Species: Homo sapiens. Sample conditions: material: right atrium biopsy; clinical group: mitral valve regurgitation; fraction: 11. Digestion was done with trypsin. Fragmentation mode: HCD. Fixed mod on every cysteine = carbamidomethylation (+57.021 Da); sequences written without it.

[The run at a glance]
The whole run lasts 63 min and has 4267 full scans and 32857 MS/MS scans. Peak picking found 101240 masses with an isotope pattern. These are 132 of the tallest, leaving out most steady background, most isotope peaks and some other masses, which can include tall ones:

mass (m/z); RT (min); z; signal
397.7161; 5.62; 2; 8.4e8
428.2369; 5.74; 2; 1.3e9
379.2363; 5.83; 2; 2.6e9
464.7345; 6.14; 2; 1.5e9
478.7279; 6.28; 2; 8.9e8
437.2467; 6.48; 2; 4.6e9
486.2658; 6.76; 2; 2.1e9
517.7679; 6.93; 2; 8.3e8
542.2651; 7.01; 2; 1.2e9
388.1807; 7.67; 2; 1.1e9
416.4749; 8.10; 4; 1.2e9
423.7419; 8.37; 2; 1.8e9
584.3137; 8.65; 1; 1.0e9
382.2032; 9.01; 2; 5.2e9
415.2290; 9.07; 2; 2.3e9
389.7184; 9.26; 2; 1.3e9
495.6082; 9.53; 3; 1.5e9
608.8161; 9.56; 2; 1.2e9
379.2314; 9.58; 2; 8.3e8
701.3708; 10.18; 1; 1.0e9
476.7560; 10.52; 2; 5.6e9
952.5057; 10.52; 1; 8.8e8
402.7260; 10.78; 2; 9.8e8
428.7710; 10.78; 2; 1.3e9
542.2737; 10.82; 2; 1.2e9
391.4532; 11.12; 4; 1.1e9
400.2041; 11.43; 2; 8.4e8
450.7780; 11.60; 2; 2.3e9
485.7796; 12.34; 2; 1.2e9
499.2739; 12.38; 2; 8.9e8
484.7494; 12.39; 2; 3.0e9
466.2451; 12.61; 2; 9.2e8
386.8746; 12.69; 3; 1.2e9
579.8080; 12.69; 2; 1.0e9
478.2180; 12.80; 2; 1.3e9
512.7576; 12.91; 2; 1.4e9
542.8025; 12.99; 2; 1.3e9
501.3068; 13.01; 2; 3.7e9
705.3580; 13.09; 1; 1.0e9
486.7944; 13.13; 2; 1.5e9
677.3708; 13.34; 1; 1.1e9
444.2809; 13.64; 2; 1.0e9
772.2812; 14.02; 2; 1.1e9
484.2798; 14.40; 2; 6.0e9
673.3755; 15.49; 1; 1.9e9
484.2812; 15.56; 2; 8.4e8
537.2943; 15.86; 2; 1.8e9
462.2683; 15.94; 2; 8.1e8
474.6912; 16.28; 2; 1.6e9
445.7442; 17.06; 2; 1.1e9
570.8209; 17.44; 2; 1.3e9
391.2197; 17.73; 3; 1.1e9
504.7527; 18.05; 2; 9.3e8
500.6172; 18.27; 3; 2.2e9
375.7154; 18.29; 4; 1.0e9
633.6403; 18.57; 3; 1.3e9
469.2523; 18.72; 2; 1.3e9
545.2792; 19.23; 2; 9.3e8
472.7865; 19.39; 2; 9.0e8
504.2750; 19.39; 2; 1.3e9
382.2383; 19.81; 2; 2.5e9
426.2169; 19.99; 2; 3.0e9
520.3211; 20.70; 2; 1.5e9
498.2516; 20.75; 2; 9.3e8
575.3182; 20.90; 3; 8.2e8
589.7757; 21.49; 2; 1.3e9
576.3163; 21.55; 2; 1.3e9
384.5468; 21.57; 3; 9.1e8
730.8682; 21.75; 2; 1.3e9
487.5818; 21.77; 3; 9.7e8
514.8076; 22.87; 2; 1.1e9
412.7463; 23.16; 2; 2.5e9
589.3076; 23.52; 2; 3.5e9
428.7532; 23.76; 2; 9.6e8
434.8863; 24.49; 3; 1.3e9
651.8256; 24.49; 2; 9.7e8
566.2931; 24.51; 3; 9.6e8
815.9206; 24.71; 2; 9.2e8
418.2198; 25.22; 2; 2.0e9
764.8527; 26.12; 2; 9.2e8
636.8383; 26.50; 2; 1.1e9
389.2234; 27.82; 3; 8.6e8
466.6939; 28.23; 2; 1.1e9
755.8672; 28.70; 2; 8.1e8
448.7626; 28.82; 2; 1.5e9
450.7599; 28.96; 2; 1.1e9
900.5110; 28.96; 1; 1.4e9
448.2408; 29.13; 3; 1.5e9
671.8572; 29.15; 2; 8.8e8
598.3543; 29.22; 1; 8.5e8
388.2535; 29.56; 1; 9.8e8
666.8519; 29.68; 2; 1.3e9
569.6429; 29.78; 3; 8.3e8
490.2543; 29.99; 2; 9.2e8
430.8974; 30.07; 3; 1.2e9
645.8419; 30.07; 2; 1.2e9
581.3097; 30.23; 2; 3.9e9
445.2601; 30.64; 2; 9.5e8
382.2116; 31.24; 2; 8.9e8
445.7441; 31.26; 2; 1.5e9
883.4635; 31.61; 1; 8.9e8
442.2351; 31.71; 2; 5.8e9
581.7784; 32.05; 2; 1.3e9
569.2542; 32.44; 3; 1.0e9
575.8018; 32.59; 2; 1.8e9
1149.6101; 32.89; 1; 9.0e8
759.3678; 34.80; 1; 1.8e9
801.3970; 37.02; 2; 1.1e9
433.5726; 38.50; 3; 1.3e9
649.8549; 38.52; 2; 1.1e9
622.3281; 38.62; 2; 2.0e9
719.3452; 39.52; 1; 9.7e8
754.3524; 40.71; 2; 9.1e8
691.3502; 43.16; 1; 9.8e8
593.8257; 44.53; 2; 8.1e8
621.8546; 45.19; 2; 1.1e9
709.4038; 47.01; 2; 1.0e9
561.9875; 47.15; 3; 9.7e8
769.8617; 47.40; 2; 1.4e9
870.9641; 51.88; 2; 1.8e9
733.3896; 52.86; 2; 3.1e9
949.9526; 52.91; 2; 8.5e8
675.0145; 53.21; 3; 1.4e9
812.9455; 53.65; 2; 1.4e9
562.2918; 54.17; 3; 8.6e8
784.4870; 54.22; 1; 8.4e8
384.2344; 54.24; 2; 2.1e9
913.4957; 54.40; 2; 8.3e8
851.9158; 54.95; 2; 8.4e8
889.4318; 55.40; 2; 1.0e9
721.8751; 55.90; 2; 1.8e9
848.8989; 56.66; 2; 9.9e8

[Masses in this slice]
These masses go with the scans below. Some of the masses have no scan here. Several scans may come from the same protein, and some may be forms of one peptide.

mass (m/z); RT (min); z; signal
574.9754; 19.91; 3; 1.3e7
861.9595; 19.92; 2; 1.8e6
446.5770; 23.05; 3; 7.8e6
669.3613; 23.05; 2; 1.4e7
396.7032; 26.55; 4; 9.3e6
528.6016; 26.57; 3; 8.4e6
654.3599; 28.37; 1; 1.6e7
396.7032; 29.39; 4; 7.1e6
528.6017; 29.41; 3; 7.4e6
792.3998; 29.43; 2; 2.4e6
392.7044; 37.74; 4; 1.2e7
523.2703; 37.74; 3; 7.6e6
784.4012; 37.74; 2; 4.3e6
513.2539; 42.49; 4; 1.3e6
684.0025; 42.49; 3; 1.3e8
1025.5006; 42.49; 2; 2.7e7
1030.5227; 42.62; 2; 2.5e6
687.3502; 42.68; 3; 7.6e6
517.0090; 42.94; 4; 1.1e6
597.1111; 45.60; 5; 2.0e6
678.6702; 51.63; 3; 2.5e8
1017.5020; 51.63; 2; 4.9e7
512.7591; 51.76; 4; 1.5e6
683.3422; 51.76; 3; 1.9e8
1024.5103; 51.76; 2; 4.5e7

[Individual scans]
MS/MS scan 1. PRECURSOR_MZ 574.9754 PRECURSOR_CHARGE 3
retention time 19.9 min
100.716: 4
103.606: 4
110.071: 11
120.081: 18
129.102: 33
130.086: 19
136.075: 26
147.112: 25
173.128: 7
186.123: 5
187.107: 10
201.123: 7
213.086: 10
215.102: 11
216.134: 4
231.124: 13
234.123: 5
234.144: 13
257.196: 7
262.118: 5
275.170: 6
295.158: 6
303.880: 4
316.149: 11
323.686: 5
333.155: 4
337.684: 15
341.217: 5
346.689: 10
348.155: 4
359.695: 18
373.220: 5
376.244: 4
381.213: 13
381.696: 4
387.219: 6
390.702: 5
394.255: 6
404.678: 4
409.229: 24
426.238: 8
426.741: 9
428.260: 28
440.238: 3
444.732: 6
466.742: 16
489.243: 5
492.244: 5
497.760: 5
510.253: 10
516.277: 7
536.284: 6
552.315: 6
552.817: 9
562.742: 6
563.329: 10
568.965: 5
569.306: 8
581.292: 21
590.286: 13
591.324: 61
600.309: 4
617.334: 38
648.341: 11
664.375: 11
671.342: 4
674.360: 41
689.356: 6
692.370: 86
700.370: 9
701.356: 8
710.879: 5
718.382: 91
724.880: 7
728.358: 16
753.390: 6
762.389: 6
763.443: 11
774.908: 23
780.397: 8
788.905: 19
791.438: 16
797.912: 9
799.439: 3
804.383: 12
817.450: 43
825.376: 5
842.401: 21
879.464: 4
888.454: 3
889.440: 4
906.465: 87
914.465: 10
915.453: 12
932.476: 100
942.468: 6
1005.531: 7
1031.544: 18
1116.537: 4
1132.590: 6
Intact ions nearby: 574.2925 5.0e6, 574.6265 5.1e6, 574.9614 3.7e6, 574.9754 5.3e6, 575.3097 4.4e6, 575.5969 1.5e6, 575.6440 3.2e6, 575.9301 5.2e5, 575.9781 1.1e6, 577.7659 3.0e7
Rank 1: RVTAYTVDVTGREGAK (prob. 0.99)
From: Neuroblast differentiation-associated protein AHNAK (AHNAK, Q09666)
Fragment matches: b2-NH3²⁺ (120.081) | y1-H2O (129.102) | y1-NH3 (130.086) | imm Y (136.075) | y1 (147.112) | int. VD-CO (187.107) | y2-NH3 (201.123) | int. VD (215.102) | y3 (275.170) | int. TVD (316.149) | b6-H2O²⁺ (337.684) | b6²⁺ (346.689) | y7²⁺ (359.695) | b7-H2O²⁺ (387.219) | y8²⁺ (409.229) | b4 (428.260) | b8-H2O²⁺ (444.732) | y9²⁺ (466.742) | y10²⁺ (516.277) | a5 (563.329) | precursor-H2O³⁺ (568.965) | b5 (591.324) | y6-NH3 (600.309) | y6 (617.334) | a6 (664.375) | b6-H2O (674.360) | b6 (692.370) | y7-H2O (700.370) | y7-NH3 (701.356) | y7 (718.382) | b13²⁺ (724.880) | b14²⁺ (753.390) | a7 (763.443) | y15-H2O²⁺ (774.908) | b15-NH3²⁺ (780.397) | b15²⁺ (788.905) | b7 (791.438) | y8-H2O (799.439) | y8 (817.450) | b8-H2O (888.454) | b8-NH3 (889.440) | b8 (906.465) | y9-H2O (914.465) | y9-NH3 (915.453) | y9 (932.476) | b9 (1005.531) | y10 (1031.544) | y11 (1132.590)
Likely also present: KKHPDSSVNFAEFSK, charge 3, m/z 574.29; its peaks: y2 (234.144) | b2 (257.196) | y3 (381.213) | b3 (394.255) | y4 (510.253) | y5 (581.292) | y6 (728.358) | y7 (842.401) | b8 (879.464)

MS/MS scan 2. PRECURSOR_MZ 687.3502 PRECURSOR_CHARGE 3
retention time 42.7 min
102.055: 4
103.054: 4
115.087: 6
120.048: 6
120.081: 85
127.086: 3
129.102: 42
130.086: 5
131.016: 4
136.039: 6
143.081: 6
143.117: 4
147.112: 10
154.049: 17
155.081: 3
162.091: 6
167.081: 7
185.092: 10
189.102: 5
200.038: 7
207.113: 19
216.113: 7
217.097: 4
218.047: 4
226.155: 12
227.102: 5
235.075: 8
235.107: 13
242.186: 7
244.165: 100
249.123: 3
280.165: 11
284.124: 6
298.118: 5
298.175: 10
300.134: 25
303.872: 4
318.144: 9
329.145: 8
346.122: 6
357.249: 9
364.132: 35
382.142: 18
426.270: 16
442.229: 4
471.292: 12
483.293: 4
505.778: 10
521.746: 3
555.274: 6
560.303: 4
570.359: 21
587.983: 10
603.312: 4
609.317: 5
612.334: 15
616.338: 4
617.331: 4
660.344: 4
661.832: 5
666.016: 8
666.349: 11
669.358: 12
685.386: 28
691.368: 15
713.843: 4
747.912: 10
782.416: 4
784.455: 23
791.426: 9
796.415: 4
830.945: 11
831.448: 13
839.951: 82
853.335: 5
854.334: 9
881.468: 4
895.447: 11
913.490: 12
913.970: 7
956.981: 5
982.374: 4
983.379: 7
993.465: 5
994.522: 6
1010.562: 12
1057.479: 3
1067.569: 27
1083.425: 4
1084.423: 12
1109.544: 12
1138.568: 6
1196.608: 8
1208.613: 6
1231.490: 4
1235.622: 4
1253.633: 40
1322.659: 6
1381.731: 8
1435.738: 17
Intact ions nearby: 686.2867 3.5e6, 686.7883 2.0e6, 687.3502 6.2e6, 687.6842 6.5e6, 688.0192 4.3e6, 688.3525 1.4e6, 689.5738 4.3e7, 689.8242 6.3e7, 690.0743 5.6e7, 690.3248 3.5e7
Rank 1: FSM(ox)PSLKGEGPEVDVNLPK (prob. 0.99)
From: Neuroblast differentiation-associated protein AHNAK (AHNAK, Q09666)
Fragment matches: imm E (102.055) | imm F (120.081) | int. GP-CO (127.086) | y1-H2O (129.102) | y1-NH3 (130.086) | y1 (147.112) | int. GP (155.081) | int. PS-H2O (167.081) | int. PS (185.092) | a2 (207.113) | b2-H2O (217.097) | y2-H2O (226.155) | int. PE (227.102) | int. SM(ox) (235.075) | b2 (235.107) | int. LK (242.186) | y2 (244.165) | int. PSL-H2O (280.165) | int. EGP (284.124) | int. PSL (298.175) | b3-CH4SO (318.144) | int. DVN (329.145) | y3 (357.249) | b3-H2O (364.132) | b3 (382.142) | int. PSLK (426.270) | int. DVNL (442.229) | y4 (471.292) | int. PSLKG (483.293) | y9²⁺ (505.778) | y16³⁺ (560.303) | y5 (570.359) | y17³⁺ (609.317) | int. PSLKGE (612.334) | precursor-CH4SO³⁺ (666.016) | precursor-CH4SO³⁺ iso1 (666.349) | y6 (685.386) | y13²⁺ (691.368) | y14²⁺ (747.912) | y15-H2O²⁺ (782.416) | y7 (784.455) | y15²⁺ (791.426) | y16-H2O²⁺ (830.945) | y16-H2O²⁺ iso1 (831.448) | y16²⁺ (839.951) | y8 (913.490) | y18²⁺ (956.981) | b9 (993.465) | y10 (1067.569) | y11 (1196.608) | y12-H2O (1235.622) | y12 (1253.633) | y13 (1381.731)

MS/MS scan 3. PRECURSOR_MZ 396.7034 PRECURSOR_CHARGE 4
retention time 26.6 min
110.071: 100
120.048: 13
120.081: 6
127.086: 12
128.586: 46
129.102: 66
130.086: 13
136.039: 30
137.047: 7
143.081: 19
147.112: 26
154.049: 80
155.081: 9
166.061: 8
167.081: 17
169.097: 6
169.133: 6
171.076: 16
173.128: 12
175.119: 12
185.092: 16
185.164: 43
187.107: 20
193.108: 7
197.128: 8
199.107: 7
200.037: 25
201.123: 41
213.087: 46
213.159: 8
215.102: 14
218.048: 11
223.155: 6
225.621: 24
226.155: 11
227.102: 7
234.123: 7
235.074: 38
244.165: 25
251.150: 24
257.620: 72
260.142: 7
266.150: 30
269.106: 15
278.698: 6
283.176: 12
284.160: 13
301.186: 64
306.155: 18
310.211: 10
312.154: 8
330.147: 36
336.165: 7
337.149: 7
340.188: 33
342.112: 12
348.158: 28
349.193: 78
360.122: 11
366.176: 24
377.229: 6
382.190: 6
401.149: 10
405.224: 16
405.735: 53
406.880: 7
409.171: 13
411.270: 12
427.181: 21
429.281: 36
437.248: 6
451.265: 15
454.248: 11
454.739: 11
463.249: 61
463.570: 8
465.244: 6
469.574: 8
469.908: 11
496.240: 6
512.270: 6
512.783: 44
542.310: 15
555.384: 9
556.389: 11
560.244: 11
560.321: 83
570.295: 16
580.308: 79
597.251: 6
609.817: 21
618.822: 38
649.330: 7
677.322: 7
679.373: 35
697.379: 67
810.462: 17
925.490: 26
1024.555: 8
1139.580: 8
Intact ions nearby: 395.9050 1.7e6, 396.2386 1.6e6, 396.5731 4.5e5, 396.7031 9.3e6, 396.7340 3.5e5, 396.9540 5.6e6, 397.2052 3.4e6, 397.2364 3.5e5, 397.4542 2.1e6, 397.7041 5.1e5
Rank 1: ISM(ox)PDVDLHMKGPK (prob. 0.99)
From: Neuroblast differentiation-associated protein AHNAK (AHNAK, Q09666)
Fragment matches: imm H (110.071) | int. GP-CO (127.086) | y1-H2O (129.102) | y1-NH3 (130.086) | y1 (147.112) | int. GP (155.081) | a2 (173.128) | int. PD-CO (185.092) | int. DV-CO (187.107) | b2 (201.123) | int. PD (213.087) | int. DV (215.102) | int. LH-CO (223.155) | y2-H2O (226.155) | int. SM(ox) (235.074) | y2 (244.165) | int. LH (251.150) | int. MK (260.142) | int. HM (269.106) | y3-H2O (283.176) | y3-NH3 (284.160) | y3 (301.186) | int. PDV (312.154) | b3-H2O (330.147) | b3 (348.158) | y6²⁺ (349.193) | int. M(ox)PD (360.122) | int. DLH (366.176) | int. LHM (382.190) | y7²⁺ (405.735) | y4-H2O (411.270) | int. PDVD (427.181) | y4 (429.281) | y8-H2O²⁺ (454.248) | y8-NH3²⁺ (454.739) | y8²⁺ (463.249) | int. VDLH (465.244) | b5-CH4SO (496.240) | y9²⁺ (512.783) | y5 (560.321) | y10²⁺ (570.295) | y11-H2O²⁺ (609.817) | y11²⁺ (618.822) | int. PDVDLH (677.322) | y6 (697.379) | y7 (810.462) | y8 (925.490) | y9 (1024.555) | y10 (1139.580)

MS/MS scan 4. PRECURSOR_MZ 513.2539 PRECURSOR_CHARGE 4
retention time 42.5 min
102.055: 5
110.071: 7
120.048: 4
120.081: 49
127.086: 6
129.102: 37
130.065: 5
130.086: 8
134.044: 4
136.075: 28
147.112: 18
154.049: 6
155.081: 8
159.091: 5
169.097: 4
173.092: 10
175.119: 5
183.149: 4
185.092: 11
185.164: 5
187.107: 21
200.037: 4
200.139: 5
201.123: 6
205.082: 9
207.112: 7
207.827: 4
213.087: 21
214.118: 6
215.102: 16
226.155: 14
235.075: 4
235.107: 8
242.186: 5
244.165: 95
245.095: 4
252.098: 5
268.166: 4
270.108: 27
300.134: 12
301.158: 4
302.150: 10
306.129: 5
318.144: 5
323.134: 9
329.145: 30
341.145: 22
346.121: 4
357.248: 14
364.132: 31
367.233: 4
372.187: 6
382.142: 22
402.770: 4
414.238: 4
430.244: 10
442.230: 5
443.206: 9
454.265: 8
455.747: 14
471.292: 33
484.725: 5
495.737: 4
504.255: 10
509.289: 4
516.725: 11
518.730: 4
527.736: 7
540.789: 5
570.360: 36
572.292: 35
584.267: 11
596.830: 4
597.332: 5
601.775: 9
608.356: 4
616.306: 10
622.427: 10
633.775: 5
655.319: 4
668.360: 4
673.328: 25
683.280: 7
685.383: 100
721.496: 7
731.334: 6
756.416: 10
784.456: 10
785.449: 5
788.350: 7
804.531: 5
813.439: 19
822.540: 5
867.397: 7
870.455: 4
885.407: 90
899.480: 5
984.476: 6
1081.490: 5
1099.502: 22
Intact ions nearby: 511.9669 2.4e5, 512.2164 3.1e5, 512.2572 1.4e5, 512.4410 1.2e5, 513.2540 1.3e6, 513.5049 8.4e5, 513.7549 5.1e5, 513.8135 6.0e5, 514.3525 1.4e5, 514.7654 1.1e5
Rank 1: FSM(ox)PGFKGEGPDVDVNLPK (prob. 0.99)
From: Neuroblast differentiation-associated protein AHNAK (AHNAK, Q09666)
Fragment matches: imm E (102.055) | imm F (120.081) | y1-H2O (129.102) | y1-NH3 (130.086) | y1 (147.112) | a2 (207.112) | y2-H2O (226.155) | b2 (235.107) | y2 (244.165) | int. GPD (270.108) | int. PGF (302.150) | b3-CH4SO (318.144) | int. DVN (329.145) | int. GEGP (341.145) | y3 (357.248) | b3-H2O (364.132) | int. KGEG (372.187) | b3 (382.142) | int. PGFK (430.244) | int. DVNL (442.230) | y4-NH3 (454.265) | y4 (471.292) | b10-H2O²⁺ (518.730) | b10²⁺ (527.736) | y5 (570.360) | int. PGFKGE (616.306) | b12²⁺ (633.775) | y6-NH3 (668.360) | b6 (683.280) | y6 (685.383) | y7 (784.456) | y8 (899.480)

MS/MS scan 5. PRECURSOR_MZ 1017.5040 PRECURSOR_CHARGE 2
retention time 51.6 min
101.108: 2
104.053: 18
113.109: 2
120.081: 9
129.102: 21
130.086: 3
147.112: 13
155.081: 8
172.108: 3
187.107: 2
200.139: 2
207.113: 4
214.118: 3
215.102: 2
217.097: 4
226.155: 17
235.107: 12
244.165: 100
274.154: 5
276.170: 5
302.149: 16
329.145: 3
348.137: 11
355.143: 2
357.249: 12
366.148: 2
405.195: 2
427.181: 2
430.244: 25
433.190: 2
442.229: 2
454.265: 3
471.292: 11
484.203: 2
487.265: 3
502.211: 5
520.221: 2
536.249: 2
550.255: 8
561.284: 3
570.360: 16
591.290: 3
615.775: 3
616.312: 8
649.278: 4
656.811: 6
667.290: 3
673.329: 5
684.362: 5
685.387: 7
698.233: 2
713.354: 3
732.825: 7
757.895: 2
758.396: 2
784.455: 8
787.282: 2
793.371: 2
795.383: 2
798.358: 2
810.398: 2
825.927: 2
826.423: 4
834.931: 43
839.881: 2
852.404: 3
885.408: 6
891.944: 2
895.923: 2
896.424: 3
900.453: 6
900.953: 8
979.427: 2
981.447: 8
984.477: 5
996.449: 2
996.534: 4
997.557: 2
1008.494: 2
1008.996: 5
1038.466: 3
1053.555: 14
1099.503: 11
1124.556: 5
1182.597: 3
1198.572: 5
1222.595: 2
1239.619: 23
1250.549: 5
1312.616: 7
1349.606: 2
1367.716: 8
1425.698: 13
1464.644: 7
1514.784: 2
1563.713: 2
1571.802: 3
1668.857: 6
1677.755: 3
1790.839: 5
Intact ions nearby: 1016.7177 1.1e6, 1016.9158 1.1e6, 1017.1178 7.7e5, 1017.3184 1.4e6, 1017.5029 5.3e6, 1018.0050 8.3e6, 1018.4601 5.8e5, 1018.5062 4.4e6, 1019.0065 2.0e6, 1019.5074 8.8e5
Relative to scan 4, the neutral mass is about 15.99 Da lighter. Shared peaks include scan 4's b2, y1, y2, y3, y4, y5, y6 and y7. Shifted by that mass: that scan's b3 to 366.148, b6 to 667.290.
Rank 1: FSMPGFKGEGPDVDVNLPK (prob. 0.99)
From: Neuroblast differentiation-associated protein AHNAK (AHNAK, Q09666)
Fragment matches: imm K (101.108) | imm M (104.053) | imm F (120.081) | y1-H2O (129.102) | y1-NH3 (130.086) | y1 (147.112) | int. PG (155.081) | int. DV-CO (187.107) | a2 (207.113) | int. VN (214.118) | int. DV (215.102) | b2-H2O (217.097) | y2-H2O (226.155) | b2 (235.107) | y2 (244.165) | int. FK (276.170) | int. PGF (302.149) | int. DVN (329.145) | b3-H2O (348.137) | y3 (357.249) | b3 (366.148) | int. PDVD (427.181) | int. PGFK (430.244) | int. MPGF (433.190) | int. DVNL (442.229) | y4-NH3 (454.265) | y4 (471.292) | int. PGFKG (487.265) | b5-H2O (502.211) | b5 (520.221) | y5 (570.360) | int. PGFKGE (616.312) | b6-H2O (649.278) | b6 (667.290) | y13²⁺ (684.362) | y6 (685.387) | b14²⁺ (732.825) | y14²⁺ (757.895) | y14²⁺ iso1 (758.396) | y7 (784.455) | b7 (795.383) | y16-H2O²⁺ (825.927) | y16-NH3²⁺ (826.423) | y16²⁺ (834.931) | b8 (852.404) | y17-NH3²⁺ (891.944) | b17²⁺ (895.923) | b17²⁺ iso1 (896.424) | y17²⁺ (900.453) | y17²⁺ iso1 (900.953) | b9 (981.447) | y9 (996.534) | precursor-H2O²⁺ (1008.494) | precursor-NH3²⁺ (1008.996) | b10 (1038.466) | y10 (1053.555) | y11 (1182.597) | y12-NH3 (1222.595) | y12 (1239.619) | b12 (1250.549) | b13 (1349.606) | y13 (1367.716) | b14 (1464.644) | y14 (1514.784) | b15 (1563.713) | y15 (1571.802) | y16 (1668.857) | b16 (1677.755) | b17 (1790.839)

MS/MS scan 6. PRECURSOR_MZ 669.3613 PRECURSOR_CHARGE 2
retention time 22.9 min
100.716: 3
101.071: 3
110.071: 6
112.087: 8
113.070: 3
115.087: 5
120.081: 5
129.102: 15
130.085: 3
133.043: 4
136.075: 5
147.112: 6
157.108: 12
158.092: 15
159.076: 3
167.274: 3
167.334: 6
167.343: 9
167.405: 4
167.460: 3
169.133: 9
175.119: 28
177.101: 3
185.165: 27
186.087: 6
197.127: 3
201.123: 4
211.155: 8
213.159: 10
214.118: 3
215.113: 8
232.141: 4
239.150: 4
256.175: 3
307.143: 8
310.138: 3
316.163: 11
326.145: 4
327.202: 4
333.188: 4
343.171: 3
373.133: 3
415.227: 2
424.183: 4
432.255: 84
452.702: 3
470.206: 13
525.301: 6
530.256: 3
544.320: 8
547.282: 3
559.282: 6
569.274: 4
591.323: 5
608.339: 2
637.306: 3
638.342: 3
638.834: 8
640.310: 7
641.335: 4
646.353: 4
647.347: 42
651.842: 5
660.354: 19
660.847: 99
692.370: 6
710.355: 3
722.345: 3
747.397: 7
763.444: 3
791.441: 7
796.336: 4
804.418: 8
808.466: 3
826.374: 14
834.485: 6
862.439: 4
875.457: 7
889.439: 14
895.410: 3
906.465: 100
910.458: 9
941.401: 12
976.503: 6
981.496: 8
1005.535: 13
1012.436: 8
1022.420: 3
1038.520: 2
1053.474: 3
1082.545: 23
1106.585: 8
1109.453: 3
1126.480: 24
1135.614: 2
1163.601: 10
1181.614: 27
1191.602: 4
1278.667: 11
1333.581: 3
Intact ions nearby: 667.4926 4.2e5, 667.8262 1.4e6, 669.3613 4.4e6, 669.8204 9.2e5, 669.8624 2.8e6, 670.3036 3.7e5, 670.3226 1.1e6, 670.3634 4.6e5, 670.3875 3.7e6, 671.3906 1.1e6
Relative to scan 1, the neutral mass is about 385.20 Da lighter. Shared peaks include that scan's b5, b6, b7, b8 and b9. Moved by the same mass: scan 1's y6 to 232.141 (y2 here), y7 to 333.188 (y3 here), y8 to 432.255 (y4 here), y9 to 547.282 (y5 here), y10 to 646.353 (y6 here).
Rank 1: RVTAYTVDVTGR (prob. 0.99)
From: Neuroblast differentiation-associated protein AHNAK (AHNAK, Q09666)
Fragment matches: imm R-NH3 (112.087) | imm Y (136.075) | y1-H2O (157.108) | y1-NH3 (158.092) | int. TG (159.076) | y1 (175.119) | int. VT (201.123) | y2-NH3 (215.113) | y2 (232.141) | b2-NH3 (239.150) | b2 (256.175) | y3-NH3 (316.163) | y3 (333.188) | y4-NH3 (415.227) | y4 (432.255) | y5-NH3 (530.256) | y5 (547.282) | b5 (591.323) | y6 (646.353) | precursor-H2O²⁺ (660.354) | precursor-NH3²⁺ (660.847) | b6 (692.370) | y7 (747.397) | a7 (763.444) | b7 (791.441) | b8-NH3 (889.439) | b8 (906.465) | y8 (910.458) | y9 (981.496) | b9 (1005.535) | y10 (1082.545) | b10 (1106.585) | a11 (1135.614) | b11 (1163.601) | y11 (1181.614)

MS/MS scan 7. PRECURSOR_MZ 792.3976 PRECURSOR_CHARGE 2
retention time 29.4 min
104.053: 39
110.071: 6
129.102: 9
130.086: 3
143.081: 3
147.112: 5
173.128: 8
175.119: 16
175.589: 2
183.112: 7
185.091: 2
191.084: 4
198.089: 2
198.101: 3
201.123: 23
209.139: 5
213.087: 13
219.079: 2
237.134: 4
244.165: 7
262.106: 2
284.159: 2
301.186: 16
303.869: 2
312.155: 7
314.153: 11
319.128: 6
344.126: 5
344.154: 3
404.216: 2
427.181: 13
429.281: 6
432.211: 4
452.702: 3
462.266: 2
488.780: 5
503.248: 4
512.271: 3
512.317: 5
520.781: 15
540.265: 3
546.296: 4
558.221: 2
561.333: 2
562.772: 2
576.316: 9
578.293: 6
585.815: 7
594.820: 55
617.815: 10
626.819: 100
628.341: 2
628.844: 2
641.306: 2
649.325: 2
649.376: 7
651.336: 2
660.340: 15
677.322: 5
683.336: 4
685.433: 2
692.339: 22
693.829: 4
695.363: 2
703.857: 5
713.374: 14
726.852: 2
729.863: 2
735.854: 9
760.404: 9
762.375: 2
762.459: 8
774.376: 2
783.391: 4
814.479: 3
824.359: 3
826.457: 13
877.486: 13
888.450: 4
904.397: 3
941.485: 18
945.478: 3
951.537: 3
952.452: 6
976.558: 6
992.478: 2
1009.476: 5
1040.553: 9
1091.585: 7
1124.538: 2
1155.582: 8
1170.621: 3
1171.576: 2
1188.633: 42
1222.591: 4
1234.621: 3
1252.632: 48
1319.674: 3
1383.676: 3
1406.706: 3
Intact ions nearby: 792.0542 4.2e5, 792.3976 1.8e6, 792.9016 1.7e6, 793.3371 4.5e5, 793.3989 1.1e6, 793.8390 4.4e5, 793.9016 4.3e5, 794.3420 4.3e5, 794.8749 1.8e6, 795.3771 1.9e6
Same neutral mass as scan 3, at another charge, but 3 min later. A modification may sit on another residue here, which would move the fragments between the two sites. Recurring here: that scan's b2, y1, y2, y3 and y4.
Rank 1: ISMPDVDLHM(ox)KGPK (prob. 0.99)
From: Neuroblast differentiation-associated protein AHNAK (AHNAK, Q09666)
Fragment matches: imm M (104.053) | imm H (110.071) | y1-H2O (129.102) | y1-NH3 (130.086) | y1 (147.112) | a2 (173.128) | b2-H2O (183.112) | int. PD-CO (185.091) | int. SM-CO (191.084) | b2 (201.123) | int. PD (213.087) | int. SM (219.079) | y2 (244.165) | y3-NH3 (284.159) | y3 (301.186) | int. PDV (312.155) | b3-H2O (314.153) | int. MPD (344.126) | int. PDVD (427.181) | y4 (429.281) | y9-CH4SO²⁺ (488.780) | y9-NH3²⁺ (512.271) | y5-CH4SO (512.317) | y9²⁺ (520.781) | int. PDVDL (540.265) | y10-CH4SO²⁺ (546.296) | y5 (576.316) | y10²⁺ (578.293) | y11-CH4SO²⁺ (594.820) | y11-H2O²⁺ (617.815) | y11²⁺ (626.819) | y6-CH4SO (649.376) | y12-CH4SO²⁺ (660.340) | int. PDVDLH (677.322) | y12-H2O²⁺ (683.336) | y12²⁺ (692.339) | y13-CH4SO²⁺ (703.857) | y6 (713.374) | y13-H2O²⁺ (726.852) | y13²⁺ (735.854) | y7-CH4SO (762.459) | precursor-H2O²⁺ (783.391) | y7 (826.457) | y8-CH4SO (877.486) | y8 (941.485) | y9-CH4SO (976.558) | y9 (1040.553) | y10-CH4SO (1091.585) | y10 (1155.582) | y11-CH4SO (1188.633) | y11-H2O (1234.621) | y11 (1252.632) | y12-CH4SO (1319.674) | y12 (1383.676) | y13-CH4SO (1406.706)

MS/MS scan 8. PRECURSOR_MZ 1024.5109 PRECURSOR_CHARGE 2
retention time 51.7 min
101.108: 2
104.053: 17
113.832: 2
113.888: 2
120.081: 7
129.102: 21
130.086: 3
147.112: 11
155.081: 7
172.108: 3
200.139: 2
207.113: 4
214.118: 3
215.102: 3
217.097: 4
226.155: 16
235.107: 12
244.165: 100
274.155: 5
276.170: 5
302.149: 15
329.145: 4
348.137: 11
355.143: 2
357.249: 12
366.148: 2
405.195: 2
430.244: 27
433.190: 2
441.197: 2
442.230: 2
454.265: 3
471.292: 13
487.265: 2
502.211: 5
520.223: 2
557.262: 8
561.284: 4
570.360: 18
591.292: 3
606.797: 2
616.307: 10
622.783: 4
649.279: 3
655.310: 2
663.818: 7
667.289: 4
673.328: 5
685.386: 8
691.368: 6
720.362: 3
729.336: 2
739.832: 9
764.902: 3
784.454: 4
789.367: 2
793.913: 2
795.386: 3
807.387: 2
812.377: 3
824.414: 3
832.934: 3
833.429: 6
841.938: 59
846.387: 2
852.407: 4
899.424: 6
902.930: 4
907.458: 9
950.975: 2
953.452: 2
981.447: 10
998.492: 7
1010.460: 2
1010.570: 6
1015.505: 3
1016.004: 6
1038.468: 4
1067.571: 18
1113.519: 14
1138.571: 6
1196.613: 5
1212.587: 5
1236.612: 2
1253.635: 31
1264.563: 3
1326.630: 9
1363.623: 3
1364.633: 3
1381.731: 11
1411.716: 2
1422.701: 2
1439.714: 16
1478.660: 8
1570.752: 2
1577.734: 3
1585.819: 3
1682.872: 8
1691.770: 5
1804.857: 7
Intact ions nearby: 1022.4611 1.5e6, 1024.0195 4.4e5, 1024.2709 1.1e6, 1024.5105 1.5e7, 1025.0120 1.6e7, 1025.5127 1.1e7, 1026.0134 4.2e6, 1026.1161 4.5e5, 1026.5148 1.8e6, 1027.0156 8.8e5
Rank 1: FSMPGFKGEGPEVDVNLPK (prob. 0.99)
From: Neuroblast differentiation-associated protein AHNAK (AHNAK, Q09666)
Fragment matches: imm K (101.108) | imm M (104.053) | imm F (120.081) | y1-H2O (129.102) | y1-NH3 (130.086) | y1 (147.112) | int. PG (155.081) | a2 (207.113) | int. VN (214.118) | int. VD (215.102) | b2-H2O (217.097) | y2-H2O (226.155) | b2 (235.107) | y2 (244.165) | int. FK (276.170) | int. PGF (302.149) | int. DVN (329.145) | b3-H2O (348.137) | y3 (357.249) | b3 (366.148) | int. PGFK (430.244) | int. MPGF (433.190) | int. PEVD (441.197) | int. DVNL (442.230) | y4-NH3 (454.265) | y4 (471.292) | int. PGFKG (487.265) | b5-H2O (502.211) | b5 (520.223) | y5 (570.360) | int. PGFKGE (616.307) | b6-H2O (649.279) | b6 (667.289) | y6 (685.386) | y13²⁺ (691.368) | b14²⁺ (739.832) | y14²⁺ (764.902) | y7 (784.454) | b15²⁺ (789.367) | b7 (795.386) | a8 (824.414) | y16-H2O²⁺ (832.934) | y16-NH3²⁺ (833.429) | y16²⁺ (841.938) | b16²⁺ (846.387) | b8 (852.407) | b17²⁺ (902.930) | y17²⁺ (907.458) | y18²⁺ (950.975) | a9 (953.452) | b9 (981.447) | precursor-H2O²⁺ (1015.505) | precursor-NH3²⁺ (1016.004) | b10 (1038.468) | y10 (1067.571) | y11 (1196.613) | y12-NH3 (1236.612) | y12 (1253.635) | b12 (1264.563) | b13 (1363.623) | b13 iso1 (1364.633) | y13 (1381.731) | b14 (1478.660) | b15 (1577.734) | y15 (1585.819) | y16 (1682.872) | b16 (1691.770) | b17 (1804.857)

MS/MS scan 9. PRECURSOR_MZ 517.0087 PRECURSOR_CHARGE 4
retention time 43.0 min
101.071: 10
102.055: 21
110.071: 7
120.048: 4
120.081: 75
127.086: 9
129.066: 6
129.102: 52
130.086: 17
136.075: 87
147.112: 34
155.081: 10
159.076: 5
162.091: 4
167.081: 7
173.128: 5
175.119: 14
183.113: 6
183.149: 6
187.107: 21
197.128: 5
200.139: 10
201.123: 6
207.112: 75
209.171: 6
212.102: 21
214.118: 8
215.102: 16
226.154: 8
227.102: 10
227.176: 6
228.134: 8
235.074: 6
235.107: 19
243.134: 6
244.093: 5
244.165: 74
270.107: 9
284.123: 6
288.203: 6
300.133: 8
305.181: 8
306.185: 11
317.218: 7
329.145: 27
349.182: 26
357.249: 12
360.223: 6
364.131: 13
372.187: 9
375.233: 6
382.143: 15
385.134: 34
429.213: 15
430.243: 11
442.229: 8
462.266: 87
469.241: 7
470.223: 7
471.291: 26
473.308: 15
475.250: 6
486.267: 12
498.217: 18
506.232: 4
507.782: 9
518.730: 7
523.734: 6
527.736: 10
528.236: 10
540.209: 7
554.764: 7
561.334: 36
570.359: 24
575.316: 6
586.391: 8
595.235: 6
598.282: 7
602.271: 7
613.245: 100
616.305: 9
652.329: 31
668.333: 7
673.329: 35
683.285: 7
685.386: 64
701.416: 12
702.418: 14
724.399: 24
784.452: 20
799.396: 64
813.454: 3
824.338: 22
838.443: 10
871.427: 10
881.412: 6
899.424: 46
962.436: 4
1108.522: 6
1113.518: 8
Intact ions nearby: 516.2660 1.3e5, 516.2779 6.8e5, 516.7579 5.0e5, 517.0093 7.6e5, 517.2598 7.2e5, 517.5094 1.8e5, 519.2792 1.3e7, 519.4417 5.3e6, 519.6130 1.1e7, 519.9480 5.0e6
Rank 1: FSM(ox)PGFKGEGPEVDVNLPK with an M+1 precursor (prob. 0.99)
From: Neuroblast differentiation-associated protein AHNAK (AHNAK, Q09666)
Fragment matches: imm E (102.055) | imm F (120.081) | y1-H2O (129.102) | y1-NH3 (130.086) | y1 (147.112) | a2 (207.112) | y2-H2O (226.154) | b2 (235.107) | int. GEG (244.093) | y2 (244.165) | int. EGP (284.123) | int. DVN (329.145) | y3 (357.249) | b3-H2O (364.131) | int. KGEG (372.187) | b3 (382.143) | int. PGFK (430.243) | int. DVNL (442.229) | y4 (471.291) | b10-H2O²⁺ (518.730) | b10²⁺ (527.736) | b10²⁺ iso1 (528.236) | y5 (570.359) | int. PGFKGE (616.305) | b6 (683.285) | y6 (685.386) | y7 (784.452)

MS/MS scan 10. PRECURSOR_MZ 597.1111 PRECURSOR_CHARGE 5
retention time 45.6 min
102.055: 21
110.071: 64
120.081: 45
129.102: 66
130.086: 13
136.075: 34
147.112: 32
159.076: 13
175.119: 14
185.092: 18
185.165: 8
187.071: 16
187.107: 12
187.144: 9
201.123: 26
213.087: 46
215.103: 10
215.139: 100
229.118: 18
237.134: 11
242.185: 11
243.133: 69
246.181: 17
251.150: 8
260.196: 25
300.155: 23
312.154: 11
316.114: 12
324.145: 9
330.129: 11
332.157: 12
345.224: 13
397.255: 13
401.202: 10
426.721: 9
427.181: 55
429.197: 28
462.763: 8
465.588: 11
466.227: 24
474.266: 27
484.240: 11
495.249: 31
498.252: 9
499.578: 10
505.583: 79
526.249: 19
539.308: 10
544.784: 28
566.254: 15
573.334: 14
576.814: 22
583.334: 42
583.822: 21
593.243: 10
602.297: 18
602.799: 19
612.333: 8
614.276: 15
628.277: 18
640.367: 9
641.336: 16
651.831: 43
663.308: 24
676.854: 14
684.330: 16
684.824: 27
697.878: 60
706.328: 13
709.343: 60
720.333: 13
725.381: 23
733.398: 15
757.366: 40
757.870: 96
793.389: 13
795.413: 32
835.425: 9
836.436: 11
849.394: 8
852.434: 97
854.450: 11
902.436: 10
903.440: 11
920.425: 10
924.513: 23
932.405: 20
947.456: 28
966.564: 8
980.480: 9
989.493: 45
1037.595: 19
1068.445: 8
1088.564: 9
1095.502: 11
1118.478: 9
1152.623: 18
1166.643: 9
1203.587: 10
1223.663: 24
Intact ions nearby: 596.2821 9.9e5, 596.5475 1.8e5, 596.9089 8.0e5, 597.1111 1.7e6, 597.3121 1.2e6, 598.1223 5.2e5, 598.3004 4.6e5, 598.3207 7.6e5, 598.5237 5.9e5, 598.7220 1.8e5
Rank 1: LEGELKGPKVDIDAPDVDVHGPDWHLK with an M+2 precursor (prob. 0.99)
From: Neuroblast differentiation-associated protein AHNAK (AHNAK, Q09666)
Fragment matches: imm E (102.055) | imm H (110.071) | y1-H2O (129.102) | y1-NH3 (130.086) | y1 (147.112) | int. EG-CO (159.076) | int. PD-CO (185.092) | int. EG (187.071) | int. VD-CO (187.107) | int. DI-CO (201.123) | int. PD (213.087) | int. VD (215.103) | a2 (215.139) | int. DI (229.118) | int. VH (237.134) | y2-H2O (242.185) | b2 (243.133) | int. HL (251.150) | y2 (260.196) | b3 (300.155) | int. PDV (312.154) | int. EGE (316.114) | int. WH (324.145) | int. DVD (330.129) | y3 (397.255) | a4 (401.202) | y7²⁺ (426.721) | int. PDVD (427.181) | b4 (429.197) | b13³⁺ (465.588) | y8²⁺ (495.249) | y13³⁺ (505.583) | int. PDVDV (526.249) | y9²⁺ (544.784) | y4 (583.334) | b11²⁺ (583.822) | y10²⁺ (602.297) | y10²⁺ iso1 (602.799) | b12²⁺ (640.367) | y11²⁺ (651.831) | int. PDVDVH (663.308) | b13²⁺ (697.878) | y12²⁺ (709.343) | b14²⁺ (733.398) | y13²⁺ (757.870) | y14²⁺ (793.389) | y6 (795.413) | y7 (852.434) | y8 (989.493) | y9 (1088.564) | b11 (1166.643) | y10 (1203.587)

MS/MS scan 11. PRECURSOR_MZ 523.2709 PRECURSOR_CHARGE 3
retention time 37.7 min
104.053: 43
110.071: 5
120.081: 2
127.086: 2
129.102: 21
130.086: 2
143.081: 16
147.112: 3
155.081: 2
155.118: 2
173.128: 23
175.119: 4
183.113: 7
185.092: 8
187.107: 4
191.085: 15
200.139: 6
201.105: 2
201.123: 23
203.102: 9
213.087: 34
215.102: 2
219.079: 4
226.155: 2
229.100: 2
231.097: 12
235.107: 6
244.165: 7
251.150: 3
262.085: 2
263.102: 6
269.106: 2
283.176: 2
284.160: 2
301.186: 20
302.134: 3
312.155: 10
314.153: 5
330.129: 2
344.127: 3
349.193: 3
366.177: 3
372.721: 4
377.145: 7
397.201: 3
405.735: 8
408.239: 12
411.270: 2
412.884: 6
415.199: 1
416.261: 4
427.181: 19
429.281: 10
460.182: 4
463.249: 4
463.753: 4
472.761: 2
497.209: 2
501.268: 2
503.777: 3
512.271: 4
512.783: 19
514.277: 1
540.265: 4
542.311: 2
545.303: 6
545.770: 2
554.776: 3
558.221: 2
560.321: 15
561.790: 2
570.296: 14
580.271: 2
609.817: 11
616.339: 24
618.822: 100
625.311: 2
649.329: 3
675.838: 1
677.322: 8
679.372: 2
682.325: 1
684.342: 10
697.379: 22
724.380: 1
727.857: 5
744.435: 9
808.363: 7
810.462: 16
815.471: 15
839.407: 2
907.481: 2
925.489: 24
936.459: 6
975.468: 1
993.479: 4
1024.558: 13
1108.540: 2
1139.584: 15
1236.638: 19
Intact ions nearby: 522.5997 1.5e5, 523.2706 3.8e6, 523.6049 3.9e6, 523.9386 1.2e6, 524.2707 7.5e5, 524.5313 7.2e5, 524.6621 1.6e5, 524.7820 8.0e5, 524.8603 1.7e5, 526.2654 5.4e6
Relative to scan 7, the neutral mass is about 15.99 Da lighter. Shared peaks include scan 7's b2, y1, y2, y3 and y4. Moved by the same mass: scan 7's y5 to 560.321, y6 to 697.379, y7 to 810.462, y8 to 925.489, y9 to 1024.558.
Rank 1: ISMPDVDLHMKGPK (prob. 0.99)
From: Neuroblast differentiation-associated protein AHNAK (AHNAK, Q09666)
Fragment matches: imm M (104.053) | imm H (110.071) | int. GP-CO (127.086) | y1-H2O (129.102) | y1-NH3 (130.086) | y1 (147.112) | int. GP (155.081) | a2 (173.128) | b2-H2O (183.113) | int. PD-CO (185.092) | int. DV-CO (187.107) | int. SM-CO (191.085) | int. MP-CO (201.105) | b2 (201.123) | int. PD (213.087) | int. DV (215.102) | int. SM (219.079) | y2-H2O (226.155) | int. MP (229.100) | y2 (244.165) | int. LH (251.150) | int. HM (269.106) | y3-H2O (283.176) | y3-NH3 (284.160) | y3 (301.186) | int. PDV (312.155) | b3-H2O (314.153) | int. DVD (330.129) | int. MPD (344.127) | y6²⁺ (349.193) | int. DLH (366.177) | int. HMK (397.201) | y7²⁺ (405.735) | y4-H2O (411.270) | y11³⁺ (412.884) | int. PDVD (427.181) | y4 (429.281) | y8²⁺ (463.249) | y8²⁺ iso1 (463.753) | y9-H2O²⁺ (503.777) | y9²⁺ (512.783) | int. PDVDL (540.265) | y5 (560.321) | y10²⁺ (570.296) | y11-H2O²⁺ (609.817) | y11²⁺ (618.822) | int. PDVDLH (677.322) | y12²⁺ (684.342) | y6 (697.379) | y13²⁺ (727.857) | y7 (810.462) | y8-H2O (907.481) | y8 (925.489) | y9 (1024.558) | y10 (1139.584) | y11 (1236.638)

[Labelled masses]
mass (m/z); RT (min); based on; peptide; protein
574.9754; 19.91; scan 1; RVTAYTVDVTGREGAK; AHNAK
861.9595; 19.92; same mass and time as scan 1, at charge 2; RVTAYTVDVTGREGAK; AHNAK
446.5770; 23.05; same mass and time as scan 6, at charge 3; RVTAYTVDVTGR; AHNAK
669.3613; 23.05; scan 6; RVTAYTVDVTGR; AHNAK
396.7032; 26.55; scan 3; ISM(ox)PDVDLHMKGPK; AHNAK
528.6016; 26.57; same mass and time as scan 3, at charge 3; ISM(ox)PDVDLHMKGPK; AHNAK
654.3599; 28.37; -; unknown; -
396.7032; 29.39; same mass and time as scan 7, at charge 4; ISMPDVDLHM(ox)KGPK; AHNAK
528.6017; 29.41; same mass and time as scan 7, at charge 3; ISMPDVDLHM(ox)KGPK; AHNAK
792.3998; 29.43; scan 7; ISMPDVDLHM(ox)KGPK; AHNAK
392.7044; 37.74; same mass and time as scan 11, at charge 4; ISMPDVDLHMKGPK; AHNAK
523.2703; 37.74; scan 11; ISMPDVDLHMKGPK; AHNAK
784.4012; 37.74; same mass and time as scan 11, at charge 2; ISMPDVDLHMKGPK; AHNAK
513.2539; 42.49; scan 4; FSM(ox)PGFKGEGPDVDVNLPK; AHNAK
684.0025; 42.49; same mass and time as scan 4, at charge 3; FSM(ox)PGFKGEGPDVDVNLPK; AHNAK
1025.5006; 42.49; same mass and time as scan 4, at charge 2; FSM(ox)PGFKGEGPDVDVNLPK; AHNAK
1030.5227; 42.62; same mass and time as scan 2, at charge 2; FSM(ox)PSLKGEGPEVDVNLPK; AHNAK
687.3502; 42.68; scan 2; FSM(ox)PSLKGEGPEVDVNLPK; AHNAK
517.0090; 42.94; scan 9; FSM(ox)PGFKGEGPEVDVNLPK with an M+1 precursor; AHNAK
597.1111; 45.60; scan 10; LEGELKGPKVDIDAPDVDVHGPDWHLK with an M+2 precursor; AHNAK
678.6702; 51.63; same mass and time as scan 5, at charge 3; FSMPGFKGEGPDVDVNLPK; AHNAK
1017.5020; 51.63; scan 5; FSMPGFKGEGPDVDVNLPK; AHNAK
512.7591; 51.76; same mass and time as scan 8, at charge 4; FSMPGFKGEGPEVDVNLPK; AHNAK
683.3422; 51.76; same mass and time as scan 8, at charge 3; FSMPGFKGEGPEVDVNLPK; AHNAK
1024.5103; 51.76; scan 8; FSMPGFKGEGPEVDVNLPK; AHNAK

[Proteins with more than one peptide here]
- Scans 1, 2, 3, 4, 5, 6, 7, 8, 9, 10 and 11: 7 peptides of Neuroblast differentiation-associated protein AHNAK (AHNAK, Q09666). These scans cover residues 156-171, 722-748, 946-959, 1134-1152, 2251-2269 and 3030-3048 of its 5890 residues.